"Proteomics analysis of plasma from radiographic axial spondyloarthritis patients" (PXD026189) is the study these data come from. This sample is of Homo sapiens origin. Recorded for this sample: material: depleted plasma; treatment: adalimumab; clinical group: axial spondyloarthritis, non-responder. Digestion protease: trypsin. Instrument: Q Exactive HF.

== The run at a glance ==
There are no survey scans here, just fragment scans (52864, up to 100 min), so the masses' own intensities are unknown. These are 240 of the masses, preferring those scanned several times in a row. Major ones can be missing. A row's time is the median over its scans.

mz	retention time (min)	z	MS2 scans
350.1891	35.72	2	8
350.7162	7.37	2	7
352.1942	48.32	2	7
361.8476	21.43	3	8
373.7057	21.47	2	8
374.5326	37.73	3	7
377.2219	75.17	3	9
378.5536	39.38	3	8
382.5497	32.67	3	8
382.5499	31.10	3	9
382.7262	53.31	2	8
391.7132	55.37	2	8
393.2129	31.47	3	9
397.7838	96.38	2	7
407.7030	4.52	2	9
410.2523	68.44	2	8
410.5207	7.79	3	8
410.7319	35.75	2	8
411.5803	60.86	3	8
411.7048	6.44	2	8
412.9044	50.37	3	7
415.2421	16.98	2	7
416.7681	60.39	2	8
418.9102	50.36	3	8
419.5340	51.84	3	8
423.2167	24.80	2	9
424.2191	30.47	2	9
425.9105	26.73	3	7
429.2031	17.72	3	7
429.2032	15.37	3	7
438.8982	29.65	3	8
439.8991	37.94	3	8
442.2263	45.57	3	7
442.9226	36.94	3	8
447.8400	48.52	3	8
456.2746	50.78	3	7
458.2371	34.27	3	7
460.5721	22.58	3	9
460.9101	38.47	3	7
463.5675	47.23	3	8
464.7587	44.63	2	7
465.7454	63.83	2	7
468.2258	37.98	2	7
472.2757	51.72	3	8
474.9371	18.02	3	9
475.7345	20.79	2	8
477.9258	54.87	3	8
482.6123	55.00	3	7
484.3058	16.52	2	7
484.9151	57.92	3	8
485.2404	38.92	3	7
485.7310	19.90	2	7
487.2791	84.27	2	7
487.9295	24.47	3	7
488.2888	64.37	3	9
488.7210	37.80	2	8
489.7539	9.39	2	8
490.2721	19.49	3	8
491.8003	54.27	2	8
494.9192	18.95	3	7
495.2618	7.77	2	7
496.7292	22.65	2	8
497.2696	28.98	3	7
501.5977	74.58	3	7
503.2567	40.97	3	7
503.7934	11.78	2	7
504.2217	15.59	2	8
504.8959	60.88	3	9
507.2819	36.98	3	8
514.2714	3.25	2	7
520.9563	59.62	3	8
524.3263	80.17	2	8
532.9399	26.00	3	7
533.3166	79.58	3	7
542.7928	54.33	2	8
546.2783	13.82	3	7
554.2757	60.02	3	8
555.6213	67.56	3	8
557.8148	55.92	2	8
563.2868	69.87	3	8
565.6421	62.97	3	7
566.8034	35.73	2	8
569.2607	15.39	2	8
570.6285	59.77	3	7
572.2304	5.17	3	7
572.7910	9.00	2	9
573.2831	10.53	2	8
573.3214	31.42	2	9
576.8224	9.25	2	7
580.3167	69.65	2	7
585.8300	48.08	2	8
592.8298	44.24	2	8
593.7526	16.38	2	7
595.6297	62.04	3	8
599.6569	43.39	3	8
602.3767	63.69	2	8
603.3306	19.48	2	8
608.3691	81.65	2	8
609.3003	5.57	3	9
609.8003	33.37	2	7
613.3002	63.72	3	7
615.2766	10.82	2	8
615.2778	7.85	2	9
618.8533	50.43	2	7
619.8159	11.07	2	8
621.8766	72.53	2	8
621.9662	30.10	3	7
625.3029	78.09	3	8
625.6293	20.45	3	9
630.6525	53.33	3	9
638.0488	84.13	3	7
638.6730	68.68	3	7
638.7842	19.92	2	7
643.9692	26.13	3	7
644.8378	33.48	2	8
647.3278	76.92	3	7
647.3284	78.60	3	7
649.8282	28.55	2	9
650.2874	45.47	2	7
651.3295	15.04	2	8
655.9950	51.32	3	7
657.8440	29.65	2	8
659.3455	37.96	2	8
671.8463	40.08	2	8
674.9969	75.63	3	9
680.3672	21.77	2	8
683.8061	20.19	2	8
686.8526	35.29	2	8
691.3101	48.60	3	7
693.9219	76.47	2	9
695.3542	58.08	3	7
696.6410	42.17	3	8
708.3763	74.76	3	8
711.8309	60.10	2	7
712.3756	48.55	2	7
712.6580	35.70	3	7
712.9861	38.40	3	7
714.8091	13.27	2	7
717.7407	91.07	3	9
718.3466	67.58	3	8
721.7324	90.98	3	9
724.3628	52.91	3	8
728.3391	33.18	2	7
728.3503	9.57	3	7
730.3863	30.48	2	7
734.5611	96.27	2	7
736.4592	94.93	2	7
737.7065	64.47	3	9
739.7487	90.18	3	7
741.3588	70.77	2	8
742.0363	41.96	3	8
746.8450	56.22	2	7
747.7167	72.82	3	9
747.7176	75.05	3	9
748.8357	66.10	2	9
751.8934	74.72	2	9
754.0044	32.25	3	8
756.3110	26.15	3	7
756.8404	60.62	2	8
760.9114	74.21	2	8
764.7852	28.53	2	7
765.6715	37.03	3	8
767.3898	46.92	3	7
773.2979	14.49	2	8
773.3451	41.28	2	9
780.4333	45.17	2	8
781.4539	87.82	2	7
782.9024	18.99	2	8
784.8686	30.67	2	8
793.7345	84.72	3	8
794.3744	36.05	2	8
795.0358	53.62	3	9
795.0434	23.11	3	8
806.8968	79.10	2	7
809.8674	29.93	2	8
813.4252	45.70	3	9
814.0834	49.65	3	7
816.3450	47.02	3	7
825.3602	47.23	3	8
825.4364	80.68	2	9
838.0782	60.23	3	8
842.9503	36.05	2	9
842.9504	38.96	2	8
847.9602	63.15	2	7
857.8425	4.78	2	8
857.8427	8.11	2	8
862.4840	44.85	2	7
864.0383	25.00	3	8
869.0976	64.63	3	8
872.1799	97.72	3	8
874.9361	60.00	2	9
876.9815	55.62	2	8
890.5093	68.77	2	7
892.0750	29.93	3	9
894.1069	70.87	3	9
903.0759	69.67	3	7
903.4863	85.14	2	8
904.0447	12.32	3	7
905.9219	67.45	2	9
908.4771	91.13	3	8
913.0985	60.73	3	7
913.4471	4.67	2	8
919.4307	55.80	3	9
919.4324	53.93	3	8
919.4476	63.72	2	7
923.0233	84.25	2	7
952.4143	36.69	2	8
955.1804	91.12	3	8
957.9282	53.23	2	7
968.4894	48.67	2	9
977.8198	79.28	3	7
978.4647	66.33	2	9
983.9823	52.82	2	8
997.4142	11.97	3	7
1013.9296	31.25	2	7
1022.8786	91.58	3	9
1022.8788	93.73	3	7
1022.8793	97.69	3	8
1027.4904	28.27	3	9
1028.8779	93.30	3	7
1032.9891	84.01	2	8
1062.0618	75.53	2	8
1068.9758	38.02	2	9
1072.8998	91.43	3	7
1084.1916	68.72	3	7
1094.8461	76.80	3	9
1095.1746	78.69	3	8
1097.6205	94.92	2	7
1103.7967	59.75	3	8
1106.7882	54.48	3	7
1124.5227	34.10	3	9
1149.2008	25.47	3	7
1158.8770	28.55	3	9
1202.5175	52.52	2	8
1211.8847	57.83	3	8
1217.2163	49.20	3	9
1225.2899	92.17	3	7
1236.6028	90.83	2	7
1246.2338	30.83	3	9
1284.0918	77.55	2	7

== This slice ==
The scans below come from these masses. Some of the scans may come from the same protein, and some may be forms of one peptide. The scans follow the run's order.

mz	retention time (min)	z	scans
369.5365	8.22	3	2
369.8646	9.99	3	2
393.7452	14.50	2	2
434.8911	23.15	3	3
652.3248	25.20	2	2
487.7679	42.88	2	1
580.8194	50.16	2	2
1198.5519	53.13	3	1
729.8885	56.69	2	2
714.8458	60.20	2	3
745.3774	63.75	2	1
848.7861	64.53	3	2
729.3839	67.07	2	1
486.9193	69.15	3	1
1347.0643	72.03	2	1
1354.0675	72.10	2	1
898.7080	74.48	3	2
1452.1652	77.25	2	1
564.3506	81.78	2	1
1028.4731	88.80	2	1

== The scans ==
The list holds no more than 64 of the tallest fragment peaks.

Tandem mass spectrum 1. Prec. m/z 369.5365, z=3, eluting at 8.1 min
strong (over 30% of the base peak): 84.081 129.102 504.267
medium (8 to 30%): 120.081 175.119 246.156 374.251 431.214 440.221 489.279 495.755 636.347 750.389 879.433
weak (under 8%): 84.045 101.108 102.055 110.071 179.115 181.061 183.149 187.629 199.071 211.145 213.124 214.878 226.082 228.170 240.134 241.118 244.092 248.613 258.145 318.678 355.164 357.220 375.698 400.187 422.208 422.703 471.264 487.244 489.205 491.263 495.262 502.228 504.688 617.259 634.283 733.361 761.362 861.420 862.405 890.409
Proposed sequence: VKENFDKAR
Certainty: 99%
From: Retinol-binding protein 4 (RBP4, P02753)
Labelled peaks: 84.045 = E-18 immonium, 84.081 = K-17 immonium, 101.108 = K immonium, 102.055 = E immonium, 120.081 = F immonium, 175.119 = y1, 179.115 = y3-17(2+), 187.629 = y3(2+), 211.145 = b2-17, 226.082 = internal-EN-18, 228.170 = b2, 240.134 = internal-KE-18, 244.092 = internal-EN, 246.156 = y2, 258.145 = internal-KE, 318.678 = y5(2+), 374.251 = y3, 375.698 = y6(2+), 431.214 = y7-18(2+), 440.221 = y7(2+), 489.279 = y4, 495.262 = y8-18(2+), 495.755 = y8-17(2+), 504.267 = y8(2+), 636.347 = y5, 750.389 = y6, 861.420 = y7-18, 862.405 = y7-17, 879.433 = y7

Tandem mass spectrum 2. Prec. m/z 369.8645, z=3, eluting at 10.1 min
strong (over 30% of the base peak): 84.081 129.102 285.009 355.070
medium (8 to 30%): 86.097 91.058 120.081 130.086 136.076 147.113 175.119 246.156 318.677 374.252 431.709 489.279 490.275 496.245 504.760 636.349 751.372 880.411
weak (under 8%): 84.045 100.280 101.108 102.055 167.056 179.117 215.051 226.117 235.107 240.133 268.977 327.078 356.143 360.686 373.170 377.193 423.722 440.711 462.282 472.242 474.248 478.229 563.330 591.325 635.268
Relative to scan 1, the neutral mass is about 0.98 Da heavier. Shared peaks include scan 1's y1, y2, y3, y4, y5 and y5(2+). Moved by the same mass, divided by the ion's charge: scan 1's y6 to 751.372, y7 to 880.411, y7(2+) to 440.711, y8(2+) to 504.760.
Proposed sequence: VKEN[Deamidated]FDKAR
Certainty: 99%
From: Retinol-binding protein 4 (RBP4, P02753)
Labelled peaks: 84.045 = E-18 immonium, 84.081 = K-17 immonium, 101.108 = K immonium, 102.055 = E immonium, 120.081 = F immonium, 175.119 = y1, 179.117 = y3-17(2+), 246.156 = y2, 318.677 = y5(2+), 373.170 = internal-KEN[Deamidated], 374.252 = y3, 431.709 = y7-18(2+), 440.711 = y7(2+), 472.242 = b4, 489.279 = y4, 496.245 = y8-17(2+), 504.760 = y8(2+), 636.349 = y5, 751.372 = y6, 880.411 = y7

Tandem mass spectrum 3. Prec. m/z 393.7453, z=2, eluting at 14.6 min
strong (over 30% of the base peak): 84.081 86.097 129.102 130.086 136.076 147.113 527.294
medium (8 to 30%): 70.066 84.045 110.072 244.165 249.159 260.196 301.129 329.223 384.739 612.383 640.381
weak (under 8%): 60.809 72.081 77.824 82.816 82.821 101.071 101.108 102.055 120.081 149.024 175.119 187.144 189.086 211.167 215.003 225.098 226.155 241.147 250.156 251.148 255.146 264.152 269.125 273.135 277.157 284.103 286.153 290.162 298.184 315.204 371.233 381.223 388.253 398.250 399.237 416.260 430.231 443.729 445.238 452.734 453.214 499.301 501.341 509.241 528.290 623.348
Proposed sequence: ERLGALK
Certainty: 45%
Other contenders: ERIGAIK (45%)
The I/L forms fit the peaks equally well.
From: PDZ domain-containing protein 7 (PDZD7, Q9H5P4) (or a close relative)
Labelled peaks for the leading candidate: 84.045 = E-18 immonium, 84.081 = K-17 immonium, 86.097 = L/I immonium, 101.108 = K immonium, 102.055 = a1, 129.102 = y1-18, 130.086 = y1-17, 147.113 = y1, 255.146 = b5-18(2+), 260.196 = y2, 264.152 = b5(2+), 269.125 = b2-17, 286.153 = b2, 329.223 = y6(2+), 371.233 = a3, 381.223 = b3-18, 384.739 = precursor-18(2+), 388.253 = y4, 398.250 = internal-RLGA, 399.237 = b3, 499.301 = a5, 501.341 = y5, 527.294 = b5, 612.383 = a6, 623.348 = b6-17, 640.381 = b6

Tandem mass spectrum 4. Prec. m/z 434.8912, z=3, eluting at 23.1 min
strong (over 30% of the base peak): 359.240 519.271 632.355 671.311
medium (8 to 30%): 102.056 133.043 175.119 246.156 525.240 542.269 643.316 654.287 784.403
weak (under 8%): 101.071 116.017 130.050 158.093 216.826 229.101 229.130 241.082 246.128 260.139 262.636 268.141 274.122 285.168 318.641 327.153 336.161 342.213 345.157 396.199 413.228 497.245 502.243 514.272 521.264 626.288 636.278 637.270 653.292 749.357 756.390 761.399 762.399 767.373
Proposed sequence: QRQEELC[Carbamidomethyl]LAR
Certainty: 99%
From: Retinol-binding protein 4 (RBP4, P02753)
Labelled peaks: 101.071 = a1, 102.056 = E immonium, 133.043 = C(cam) immonium, 158.093 = y1-17, 175.119 = y1, 229.130 = y2-17, 246.128 = internal-LC[Carbamidomethyl]-28, 246.156 = y2, 260.139 = y4(2+), 262.636 = b4-18(2+), 268.141 = b2-17, 274.122 = internal-LC[Carbamidomethyl], 285.168 = b2, 327.153 = b5-18(2+), 336.161 = b5(2+), 342.213 = y3-17, 345.157 = internal-C[Carbamidomethyl]LA, 359.240 = y3, 396.199 = b3-17, 413.228 = b3, 502.243 = y4-17, 514.272 = a4, 519.271 = y4, 525.240 = b4-17, 542.269 = b4, 632.355 = y5, 643.316 = a5, 654.287 = b5-17, 671.311 = b5, 761.399 = y6, 767.373 = b6-17, 784.403 = b6

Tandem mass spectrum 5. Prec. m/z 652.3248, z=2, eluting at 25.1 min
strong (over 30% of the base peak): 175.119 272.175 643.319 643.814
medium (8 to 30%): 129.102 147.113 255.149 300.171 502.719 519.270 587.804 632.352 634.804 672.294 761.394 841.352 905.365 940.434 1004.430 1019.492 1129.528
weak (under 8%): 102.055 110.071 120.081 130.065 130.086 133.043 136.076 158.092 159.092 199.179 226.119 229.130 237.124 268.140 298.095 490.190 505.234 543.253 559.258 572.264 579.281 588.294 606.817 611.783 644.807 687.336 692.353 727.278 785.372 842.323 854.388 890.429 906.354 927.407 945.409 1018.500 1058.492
Against scan 4, this peptide measures about 0.98 Da heavier. Recurring here: scan 4's y1, y4, y5 and y6. Shifted by that mass: that scan's b4 to 543.253, b5 to 672.294, b6 to 785.372.
Proposed sequence: QRQ[Deamidated]EELC[Carbamidomethyl]LAR
Certainty: 70%
Other contenders: Q[Deamidated]RQEELC[Carbamidomethyl]LAR (25%)
Too few site-determining ions to place the modification firmly.
From: Retinol-binding protein 4 (RBP4, P02753)
Labelled peaks for the leading candidate: 102.055 = E immonium, 133.043 = C(cam) immonium, 158.092 = y1-17, 175.119 = y1, 229.130 = y2-17, 268.140 = b2-17, 519.270 = y4, 543.253 = b4, 588.294 = y9(2+), 632.352 = y5, 643.319 = precursor-18(2+), 643.814 = precursor-17(2+), 672.294 = b5, 761.394 = y6, 785.372 = b6, 945.409 = b7, 1058.492 = b8, 1129.528 = b9

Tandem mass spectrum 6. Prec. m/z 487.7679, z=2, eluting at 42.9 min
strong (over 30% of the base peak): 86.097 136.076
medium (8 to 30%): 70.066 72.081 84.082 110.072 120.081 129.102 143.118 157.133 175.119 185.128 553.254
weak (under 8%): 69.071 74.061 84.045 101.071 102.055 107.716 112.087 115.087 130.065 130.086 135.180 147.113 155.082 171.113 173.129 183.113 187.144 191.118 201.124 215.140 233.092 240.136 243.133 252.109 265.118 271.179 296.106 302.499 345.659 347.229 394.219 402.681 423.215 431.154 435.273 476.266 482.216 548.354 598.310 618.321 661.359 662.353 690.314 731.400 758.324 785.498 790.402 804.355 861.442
Proposed sequence: IAQWQ[Deamidated]SLK
Certainty: 75%
Other contenders: IAQ[Deamidated]WQSLK (15%)
Too few site-determining ions to place the modification firmly.
From: Pregnancy zone protein (PZP, P20742)
Labelled peaks for the leading candidate: 84.045 = Q-17 immonium, 84.082 = K-17 immonium, 86.097 = L/I immonium, 101.071 = Q immonium, 129.102 = y1-18, 130.086 = y1-17, 147.113 = y1, 157.133 = a2, 185.128 = b2, 347.229 = y3, 476.266 = y4, 662.353 = y5, 790.402 = y6, 861.442 = y7

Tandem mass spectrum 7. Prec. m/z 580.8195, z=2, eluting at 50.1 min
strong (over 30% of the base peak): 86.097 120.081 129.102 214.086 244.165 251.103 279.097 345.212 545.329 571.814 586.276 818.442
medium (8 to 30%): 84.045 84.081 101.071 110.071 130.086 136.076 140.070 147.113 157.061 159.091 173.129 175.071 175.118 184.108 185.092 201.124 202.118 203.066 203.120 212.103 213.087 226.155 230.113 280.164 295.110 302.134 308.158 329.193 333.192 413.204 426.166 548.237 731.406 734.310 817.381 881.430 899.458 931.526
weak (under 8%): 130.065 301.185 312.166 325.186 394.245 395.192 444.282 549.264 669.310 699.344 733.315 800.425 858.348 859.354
Proposed sequence: QTLSWTVTPK
Certainty: 99%
From: Pregnancy zone protein (PZP, P20742)
Labelled peaks: 84.045 = Q-17 immonium, 84.081 = K-17 immonium, 86.097 = L/I immonium, 101.071 = a1, 129.102 = y1-18, 130.086 = y1-17, 147.113 = y1, 159.091 = W immonium, 173.129 = internal-LS-28, 201.124 = internal-LS, 202.118 = a2, 212.103 = b2-18, 213.087 = b2-17, 226.155 = y2-18, 230.113 = b2, 244.165 = y2, 325.186 = b3-18, 345.212 = y3, 413.204 = b4-17, 444.282 = y4, 545.329 = y5, 571.814 = precursor-18(2+), 699.344 = b6-18, 731.406 = y6, 800.425 = y7-18, 818.442 = y7, 899.458 = b8-18, 931.526 = y8
Probable second peptide in the scan: DYFM[Oxidation]PC[Carbamidomethyl]PGR, charge 2, m/z 579.74; its peaks: 175.118 = y1, 279.097 = b2, 329.193 = y3, 426.166 = b3, 586.276 = y5, 733.315 = y6

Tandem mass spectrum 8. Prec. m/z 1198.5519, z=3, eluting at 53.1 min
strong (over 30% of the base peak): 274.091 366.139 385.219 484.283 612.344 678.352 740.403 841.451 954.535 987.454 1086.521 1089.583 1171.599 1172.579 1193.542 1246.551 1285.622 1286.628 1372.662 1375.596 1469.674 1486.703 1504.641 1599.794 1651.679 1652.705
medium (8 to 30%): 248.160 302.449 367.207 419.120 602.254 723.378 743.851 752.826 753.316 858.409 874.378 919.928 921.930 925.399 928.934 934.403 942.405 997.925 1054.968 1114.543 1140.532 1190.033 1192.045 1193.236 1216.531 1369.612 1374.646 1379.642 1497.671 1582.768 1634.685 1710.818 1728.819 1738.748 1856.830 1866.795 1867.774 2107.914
Proposed sequence: VLNC[Carbamidomethyl]DKQEVC[Carbamidomethyl]EEFSQQLNSNGC[Carbamidomethyl]ITQQVHTK
Certainty: 99%
From: Pregnancy zone protein (PZP, P20742)
Labelled peaks: 248.160 = y2, 367.207 = y3-18, 385.219 = y3, 419.120 = internal-C[Carbamidomethyl]EE, 484.283 = y4, 602.254 = b5, 612.344 = y5, 723.378 = y6-17, 740.403 = y6, 743.851 = y13(2+), 752.826 = b12(2+), 841.451 = y7, 858.409 = b7, 919.928 = y16-17(2+), 925.399 = b15-17(2+), 954.535 = y8, 987.454 = b8, 997.925 = b16(2+), 1086.521 = b9, 1171.599 = y10, 1246.551 = b10, 1285.622 = y11, 1286.628 = y11 iso1, 1372.662 = y12, 1375.596 = b11, 1469.674 = y13-17, 1486.703 = y13, 1504.641 = b12, 1582.768 = y14-17, 1599.794 = y14, 1634.685 = b13-17, 1710.818 = y15-17, 1738.748 = b14, 1866.795 = b15, 2107.914 = b17

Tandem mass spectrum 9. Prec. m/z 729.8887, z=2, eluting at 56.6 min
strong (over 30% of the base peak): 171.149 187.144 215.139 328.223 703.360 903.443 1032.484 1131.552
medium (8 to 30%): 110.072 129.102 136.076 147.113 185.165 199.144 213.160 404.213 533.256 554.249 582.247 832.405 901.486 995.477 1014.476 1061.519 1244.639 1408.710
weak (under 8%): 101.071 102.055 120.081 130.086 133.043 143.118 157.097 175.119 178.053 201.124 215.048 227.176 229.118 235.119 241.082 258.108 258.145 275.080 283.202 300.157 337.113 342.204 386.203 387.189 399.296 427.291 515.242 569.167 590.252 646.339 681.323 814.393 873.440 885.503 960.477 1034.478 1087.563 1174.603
Proposed sequence: TLLVEAEGIEQEK
Certainty: 99%
From: Pregnancy zone protein (PZP, P20742)
Labelled peaks: 101.071 = Q immonium, 102.055 = E immonium, 129.102 = y1-18, 130.086 = y1-17, 147.113 = y1, 185.165 = internal-LV-28, 187.144 = a2, 201.124 = internal-VE-28, 213.160 = internal-LV, 215.139 = b2, 227.176 = internal-LL, 229.118 = internal-VE, 258.108 = internal-EQ, 258.145 = y2-18, 328.223 = b3, 342.204 = internal-LVE, 386.203 = y3-18, 387.189 = y3-17, 399.296 = a4, 404.213 = y3, 427.291 = b4, 515.242 = y4-18, 533.256 = y4, 646.339 = y5, 703.360 = y6, 814.393 = y7-18, 832.405 = y7, 903.443 = y8, 1014.476 = y9-18, 1032.484 = y9, 1131.552 = y10, 1244.639 = y11
Probable second peptide in the scan: IADVTSGLIGGEDGR, charge 2, m/z 730.38; its peaks: 175.119 = y1, 300.157 = b3, 590.252 = y6, 873.440 = y9, 960.477 = y10, 1061.519 = y11

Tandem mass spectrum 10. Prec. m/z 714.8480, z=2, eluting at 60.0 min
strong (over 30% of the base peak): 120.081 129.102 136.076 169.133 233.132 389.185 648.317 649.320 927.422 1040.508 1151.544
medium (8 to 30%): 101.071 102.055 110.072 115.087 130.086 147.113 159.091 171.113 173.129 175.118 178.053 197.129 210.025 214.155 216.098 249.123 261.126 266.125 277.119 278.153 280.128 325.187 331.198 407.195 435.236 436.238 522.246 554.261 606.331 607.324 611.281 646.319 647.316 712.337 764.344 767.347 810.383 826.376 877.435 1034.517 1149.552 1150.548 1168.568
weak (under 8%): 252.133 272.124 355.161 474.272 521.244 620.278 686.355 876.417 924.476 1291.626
Proposed sequence: M[Oxidation]LQITNTGFEMK
Certainty: 99%
From: Pregnancy zone protein (PZP, P20742)
Labelled peaks: 101.071 = Q immonium, 102.055 = E immonium, 120.081 = F immonium, 129.102 = y1-18, 130.086 = y1-17, 147.113 = y1, 197.129 = b2-64, 216.098 = internal-TN, 233.132 = a2, 249.123 = internal-FE-28, 261.126 = b2, 277.119 = internal-FE, 278.153 = y2, 325.187 = b3-64, 389.185 = b3, 407.195 = y3, 554.261 = y4, 611.281 = y5, 712.337 = y6, 826.376 = y7, 927.422 = y8, 1040.508 = y9, 1150.548 = y10-18, 1151.544 = b10, 1168.568 = y10

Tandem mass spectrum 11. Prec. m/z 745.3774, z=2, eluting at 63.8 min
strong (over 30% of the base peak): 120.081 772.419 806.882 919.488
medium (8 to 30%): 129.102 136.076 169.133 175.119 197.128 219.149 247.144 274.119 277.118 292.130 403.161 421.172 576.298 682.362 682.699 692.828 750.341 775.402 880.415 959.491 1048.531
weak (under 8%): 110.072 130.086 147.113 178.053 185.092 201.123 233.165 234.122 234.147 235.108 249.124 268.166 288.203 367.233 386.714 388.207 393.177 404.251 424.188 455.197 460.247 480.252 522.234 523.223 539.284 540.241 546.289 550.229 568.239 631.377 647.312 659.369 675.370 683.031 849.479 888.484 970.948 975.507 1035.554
Proposed sequence: unknown

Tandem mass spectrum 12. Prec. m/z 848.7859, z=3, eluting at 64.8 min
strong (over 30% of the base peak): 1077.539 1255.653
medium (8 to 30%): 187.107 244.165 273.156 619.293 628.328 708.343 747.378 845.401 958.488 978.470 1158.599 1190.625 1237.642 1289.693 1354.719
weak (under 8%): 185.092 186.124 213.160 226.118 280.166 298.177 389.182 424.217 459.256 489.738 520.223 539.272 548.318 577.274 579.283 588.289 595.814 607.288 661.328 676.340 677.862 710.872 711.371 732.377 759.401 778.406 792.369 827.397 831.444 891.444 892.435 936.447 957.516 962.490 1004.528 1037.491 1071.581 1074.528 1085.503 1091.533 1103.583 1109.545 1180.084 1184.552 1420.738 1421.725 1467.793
Proposed sequence: unidentified

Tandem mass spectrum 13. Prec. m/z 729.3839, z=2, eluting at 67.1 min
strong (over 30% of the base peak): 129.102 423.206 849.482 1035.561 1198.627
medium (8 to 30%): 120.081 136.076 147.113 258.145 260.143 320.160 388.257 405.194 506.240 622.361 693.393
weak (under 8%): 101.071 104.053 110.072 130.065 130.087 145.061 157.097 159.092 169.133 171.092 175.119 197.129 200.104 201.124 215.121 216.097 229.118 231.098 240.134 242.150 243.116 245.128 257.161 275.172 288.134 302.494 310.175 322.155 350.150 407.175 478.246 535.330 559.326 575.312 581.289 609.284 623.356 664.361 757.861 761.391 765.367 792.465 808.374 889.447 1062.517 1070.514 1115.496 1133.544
Proposed sequence: MKYWGVASFLQK
Certainty: 99%
From: Retinol-binding protein 4 (RBP4, P02753)
Labelled peaks: 101.071 = Q immonium, 104.053 = M immonium, 120.081 = F immonium, 129.102 = y1-18, 130.087 = y1-17, 136.076 = Y immonium, 147.113 = y1, 157.097 = internal-GV, 159.092 = W immonium, 242.150 = internal-LQ, 243.116 = b2-17, 257.161 = y2-18, 258.145 = y2-17, 260.143 = b2, 275.172 = y2, 322.155 = internal-YW-28, 350.150 = internal-YW, 388.257 = y3, 405.194 = b3-18, 407.175 = internal-YWG, 423.206 = b3, 478.246 = internal-KYW, 506.240 = internal-YWGV, 535.330 = y4, 581.289 = a4, 609.284 = b4, 622.361 = y5, 693.393 = y6, 792.465 = y7, 849.482 = y8, 1035.561 = y9, 1070.514 = b9, 1198.627 = y10

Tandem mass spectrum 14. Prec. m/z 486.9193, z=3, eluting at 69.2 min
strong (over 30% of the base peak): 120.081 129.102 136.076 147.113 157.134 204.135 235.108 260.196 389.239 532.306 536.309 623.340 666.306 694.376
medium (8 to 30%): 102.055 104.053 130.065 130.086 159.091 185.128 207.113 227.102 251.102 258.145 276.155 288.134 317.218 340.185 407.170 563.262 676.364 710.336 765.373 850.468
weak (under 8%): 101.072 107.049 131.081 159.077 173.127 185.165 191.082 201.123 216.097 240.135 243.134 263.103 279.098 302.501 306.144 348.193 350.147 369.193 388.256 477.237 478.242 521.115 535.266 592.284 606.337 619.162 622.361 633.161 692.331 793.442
Compared with scan 13, this peptide measures about 0.98 Da heavier. Recurring here: that scan's y1. Shifted by that mass: that scan's y2 to 276.155, y3 to 389.239, y4 to 536.309, y5 to 623.340, y6 to 694.376.
Proposed sequence: MKYWGVASFLQ[Deamidated]K
Certainty: 99%
From: Retinol-binding protein 4 (RBP4, P02753)
Labelled peaks: 104.053 = M immonium, 120.081 = F immonium, 129.102 = y1-18, 130.086 = y1-17, 131.081 = internal-AS-28, 136.076 = Y immonium, 147.113 = y1, 159.077 = internal-AS, 159.091 = W immonium, 207.113 = internal-SF-28, 235.108 = internal-SF, 243.134 = internal-LQ[Deamidated], 258.145 = y2-18, 276.155 = y2, 288.134 = internal-ASF-18, 306.144 = internal-ASF, 348.193 = internal-SFL, 350.147 = internal-YW, 389.239 = y3, 407.170 = internal-YWG, 477.237 = internal-SFLQ[Deamidated], 478.242 = internal-KYW, 535.266 = internal-KYWG, 536.309 = y4, 623.340 = y5, 666.306 = b5, 676.364 = y6-18, 694.376 = y6, 765.373 = b6, 793.442 = y7, 850.468 = y8

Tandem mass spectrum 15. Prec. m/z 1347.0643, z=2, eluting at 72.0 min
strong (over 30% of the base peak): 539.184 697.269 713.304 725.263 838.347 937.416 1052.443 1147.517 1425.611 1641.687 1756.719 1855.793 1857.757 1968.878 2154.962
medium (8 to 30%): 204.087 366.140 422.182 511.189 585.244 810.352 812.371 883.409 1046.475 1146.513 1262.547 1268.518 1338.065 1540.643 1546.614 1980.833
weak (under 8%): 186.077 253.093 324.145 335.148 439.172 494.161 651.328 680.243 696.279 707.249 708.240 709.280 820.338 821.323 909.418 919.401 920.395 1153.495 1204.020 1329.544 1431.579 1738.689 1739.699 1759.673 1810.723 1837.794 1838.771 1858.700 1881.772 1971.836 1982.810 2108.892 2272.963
Proposed sequence: GNDDHWIVDTDYDTYAVQYSC[Carbamidomethyl]R
Certainty: 99%
From: Retinol-binding protein 4 (RBP4, P02753)
Labelled peaks: 253.093 = internal-DH, 324.145 = internal-HW, 335.148 = y2, 422.182 = y3, 439.172 = internal-DHW, 511.189 = a5, 539.184 = b5, 585.244 = y4, 696.279 = y5-17, 697.269 = a6, 707.249 = b6-18, 708.240 = b6-17, 713.304 = y5, 725.263 = b6, 810.352 = a7, 812.371 = y6, 820.338 = b7-18, 821.323 = b7-17, 838.347 = b7, 883.409 = y7, 909.418 = a8, 919.401 = b8-18, 920.395 = b8-17, 937.416 = b8, 1046.475 = y8, 1052.443 = b9, 1146.513 = y18(2+), 1147.517 = y9, 1153.495 = b10, 1204.020 = y19(2+), 1262.547 = y10, 1268.518 = b11, 1338.065 = precursor-18(2+), 1425.611 = y11, 1431.579 = b12, 1540.643 = y12, 1546.614 = b13, 1641.687 = y13, 1738.689 = y14-18, 1739.699 = y14-17, 1756.719 = y14, 1810.723 = b15, 1838.771 = y15-17, 1855.793 = y15, 1881.772 = b16, 1968.878 = y16, 1980.833 = b17, 2108.892 = b18, 2154.962 = y17

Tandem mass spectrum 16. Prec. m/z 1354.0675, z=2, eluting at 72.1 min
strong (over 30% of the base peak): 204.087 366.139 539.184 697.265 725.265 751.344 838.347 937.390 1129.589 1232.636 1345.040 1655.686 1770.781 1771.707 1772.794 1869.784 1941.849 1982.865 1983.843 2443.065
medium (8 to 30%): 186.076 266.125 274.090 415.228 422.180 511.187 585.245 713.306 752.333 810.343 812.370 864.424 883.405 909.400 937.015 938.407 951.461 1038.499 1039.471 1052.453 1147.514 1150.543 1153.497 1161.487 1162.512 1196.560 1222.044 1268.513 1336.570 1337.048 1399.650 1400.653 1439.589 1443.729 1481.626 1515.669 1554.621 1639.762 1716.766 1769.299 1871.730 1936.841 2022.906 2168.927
Proposed sequence: not identified

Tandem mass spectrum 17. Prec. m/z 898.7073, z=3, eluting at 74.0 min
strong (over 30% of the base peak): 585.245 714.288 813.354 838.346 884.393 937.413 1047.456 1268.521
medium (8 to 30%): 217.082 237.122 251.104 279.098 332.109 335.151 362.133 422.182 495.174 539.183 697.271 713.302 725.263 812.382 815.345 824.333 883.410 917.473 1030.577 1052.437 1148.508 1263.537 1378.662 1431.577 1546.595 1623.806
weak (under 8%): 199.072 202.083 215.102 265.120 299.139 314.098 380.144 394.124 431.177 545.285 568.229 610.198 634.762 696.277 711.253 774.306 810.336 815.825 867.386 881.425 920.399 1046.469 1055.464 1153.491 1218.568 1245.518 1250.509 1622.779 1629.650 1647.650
Against scan 15, the neutral mass is about 0.99 Da heavier. Shared peaks include scan 15's b9, b10, b11, b12, b13, y2, y3 and y4. Moved by the same mass: scan 15's y5 to 714.288, y6 to 813.354, y7 to 884.393, y8 to 1047.456, y9 to 1148.508.
Proposed sequence: GNDDHWIVDTDYDTYAVQ[Deamidated]YSC[Carbamidomethyl]R
Certainty: 98%
From: Retinol-binding protein 4 (RBP4, P02753)
Labelled peaks: 199.072 = internal-DT-18, 215.102 = internal-VD, 217.082 = internal-DT, 237.122 = internal-TY-28, 251.104 = internal-YS, 265.120 = internal-TY, 279.098 = internal-DY, 314.098 = internal-DTD-18, 332.109 = internal-DTD, 335.151 = y2, 362.133 = internal-TDY-18, 380.144 = internal-TDY, 394.124 = internal-DYD, 422.182 = y3, 431.177 = internal-VDTD, 495.174 = internal-DTDY, 539.183 = b5, 585.245 = y4, 634.762 = b11(2+), 696.277 = y5-18, 697.271 = a6, 714.288 = y5, 725.263 = b6, 813.354 = y6, 815.825 = b14-17(2+), 824.333 = b14(2+), 838.346 = b7, 884.393 = y7, 920.399 = b8-17, 937.413 = b8, 1047.456 = y8, 1052.437 = b9, 1148.508 = y9, 1153.491 = b10, 1245.518 = y10-18, 1250.509 = b11-18, 1263.537 = y10, 1268.521 = b11, 1431.577 = b12, 1546.595 = b13, 1629.650 = b14-18, 1647.650 = b14

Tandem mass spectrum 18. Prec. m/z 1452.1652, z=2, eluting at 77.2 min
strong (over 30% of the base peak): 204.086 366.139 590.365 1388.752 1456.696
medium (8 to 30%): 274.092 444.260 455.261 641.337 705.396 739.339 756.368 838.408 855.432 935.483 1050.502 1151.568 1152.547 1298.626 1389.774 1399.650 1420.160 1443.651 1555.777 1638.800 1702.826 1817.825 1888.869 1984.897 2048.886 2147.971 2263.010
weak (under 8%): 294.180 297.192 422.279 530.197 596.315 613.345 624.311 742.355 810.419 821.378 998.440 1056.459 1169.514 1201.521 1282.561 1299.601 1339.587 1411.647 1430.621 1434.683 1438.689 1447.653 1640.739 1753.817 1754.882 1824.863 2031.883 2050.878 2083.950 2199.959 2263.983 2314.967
Proposed sequence: LLNNWDVC[Carbamidomethyl]ADM[Oxidation]VGTFTDTEDPAKFK
Certainty: 99%
From: Retinol-binding protein 4 (RBP4, P02753)
Labelled peaks: 294.180 = y2, 297.192 = internal-PAK, 422.279 = y3, 444.260 = internal-PAKF, 455.261 = b4, 530.197 = internal-NNWD, 590.365 = y5, 613.345 = a5, 624.311 = b5-17, 641.337 = b5, 705.396 = y6, 739.339 = b6-17, 756.368 = b6, 838.408 = b7-17, 855.432 = b7, 935.483 = y8, 998.440 = b8-17, 1050.502 = y9, 1151.568 = y10, 1201.521 = b10, 1298.626 = y11, 1399.650 = y12, 1420.160 = precursor-64(2+), 1430.621 = b12-17, 1438.689 = y13-18, 1443.651 = precursor-17(2+), 1447.653 = b12, 1456.696 = y13, 1555.777 = y14, 1638.800 = y15-64, 1702.826 = y15, 1753.817 = y16-64, 1817.825 = y16, 1824.863 = y17-64, 1888.869 = y17, 1984.897 = y18-64, 2031.883 = y18-17, 2048.886 = y18, 2147.971 = y19, 2263.010 = y20

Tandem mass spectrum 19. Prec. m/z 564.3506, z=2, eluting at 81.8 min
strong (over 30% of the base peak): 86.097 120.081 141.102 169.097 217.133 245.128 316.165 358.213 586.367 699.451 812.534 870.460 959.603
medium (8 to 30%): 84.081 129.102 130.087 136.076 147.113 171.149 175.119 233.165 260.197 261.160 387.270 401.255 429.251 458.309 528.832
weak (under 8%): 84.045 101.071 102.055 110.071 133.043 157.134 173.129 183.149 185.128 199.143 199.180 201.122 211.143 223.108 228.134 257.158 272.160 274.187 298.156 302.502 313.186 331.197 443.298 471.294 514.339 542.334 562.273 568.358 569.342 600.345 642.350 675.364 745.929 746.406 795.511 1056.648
Proposed sequence: not identified

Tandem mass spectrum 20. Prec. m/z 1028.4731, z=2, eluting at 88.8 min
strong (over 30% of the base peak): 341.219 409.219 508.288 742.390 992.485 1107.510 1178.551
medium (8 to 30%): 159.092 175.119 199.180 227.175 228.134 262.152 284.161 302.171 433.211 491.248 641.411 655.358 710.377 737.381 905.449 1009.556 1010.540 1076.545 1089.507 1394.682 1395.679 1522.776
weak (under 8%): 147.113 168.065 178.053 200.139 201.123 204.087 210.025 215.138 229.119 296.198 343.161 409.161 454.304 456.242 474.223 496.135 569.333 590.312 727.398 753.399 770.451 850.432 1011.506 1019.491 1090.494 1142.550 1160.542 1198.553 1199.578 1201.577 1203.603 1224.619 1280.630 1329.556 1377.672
Proposed sequence: LLNLDGTC[Trioxidation]ADSYSFVFSR
Certainty: 90%
From: Retinol-binding protein 4 (RBP4, P02753)
Labelled peaks: 175.119 = y1, 199.180 = a2, 200.139 = internal-LN-28, 201.123 = internal-LD-28, 227.175 = b2, 228.134 = internal-LN, 229.119 = internal-LD, 262.152 = y2, 341.219 = b3, 343.161 = internal-NLD, 409.219 = y3, 454.304 = b4, 508.288 = y4, 569.333 = b5, 655.358 = y5, 710.377 = b7-17, 727.398 = b7, 742.390 = y6, 905.449 = y7, 992.485 = y8, 1089.507 = y9-18, 1090.494 = y9-17, 1107.510 = y9, 1160.542 = y10-18, 1178.551 = y10, 1329.556 = y11

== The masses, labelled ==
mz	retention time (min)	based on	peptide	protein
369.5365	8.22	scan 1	VKENFDKAR	RBP4
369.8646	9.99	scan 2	VKEN[Deamidated]FDKAR	RBP4
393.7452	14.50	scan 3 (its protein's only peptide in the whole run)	ERLGALK (I or L uncertain)	PDZD7 (or a close relative) (rests on one peptide)
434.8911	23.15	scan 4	QRQEELC[Carbamidomethyl]LAR	RBP4
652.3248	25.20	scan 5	QRQ[Deamidated]EELC[Carbamidomethyl]LAR (site uncertain)	RBP4
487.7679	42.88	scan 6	IAQWQ[Deamidated]SLK (site uncertain)	PZP
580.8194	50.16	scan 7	QTLSWTVTPK	PZP
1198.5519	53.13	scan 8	VLNC[Carbamidomethyl]DKQEVC[Carbamidomethyl]EEFSQQLNSNGC[Carbamidomethyl]ITQQVHTK	PZP
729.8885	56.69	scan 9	TLLVEAEGIEQEK	PZP
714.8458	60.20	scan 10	M[Oxidation]LQITNTGFEMK	PZP
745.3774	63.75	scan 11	unknown	-
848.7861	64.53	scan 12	unknown	-
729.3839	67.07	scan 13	MKYWGVASFLQK	RBP4
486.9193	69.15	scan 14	MKYWGVASFLQ[Deamidated]K	RBP4
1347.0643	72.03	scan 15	GNDDHWIVDTDYDTYAVQYSC[Carbamidomethyl]R	RBP4
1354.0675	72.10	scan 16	unknown	-
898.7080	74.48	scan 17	GNDDHWIVDTDYDTYAVQ[Deamidated]YSC[Carbamidomethyl]R	RBP4
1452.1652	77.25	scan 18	LLNNWDVC[Carbamidomethyl]ADM[Oxidation]VGTFTDTEDPAKFK	RBP4
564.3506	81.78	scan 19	unknown	-
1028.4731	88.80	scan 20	LLNLDGTC[Trioxidation]ADSYSFVFSR	RBP4

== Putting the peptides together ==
- Scans 1, 2, 4, 5, 13, 14, 15, 17, 18 and 20: 6 peptides of Retinol-binding protein 4 (RBP4, P02753). These scans cover residues 29-37, 81-157 and 172-181 of its 201 residues.
- Scans 6, 7, 8, 9 and 10: 5 peptides of Pregnancy zone protein (PZP, P20742). These scans cover residues 174-181, 274-315, 860-869 and 908-920 of its 1482 residues.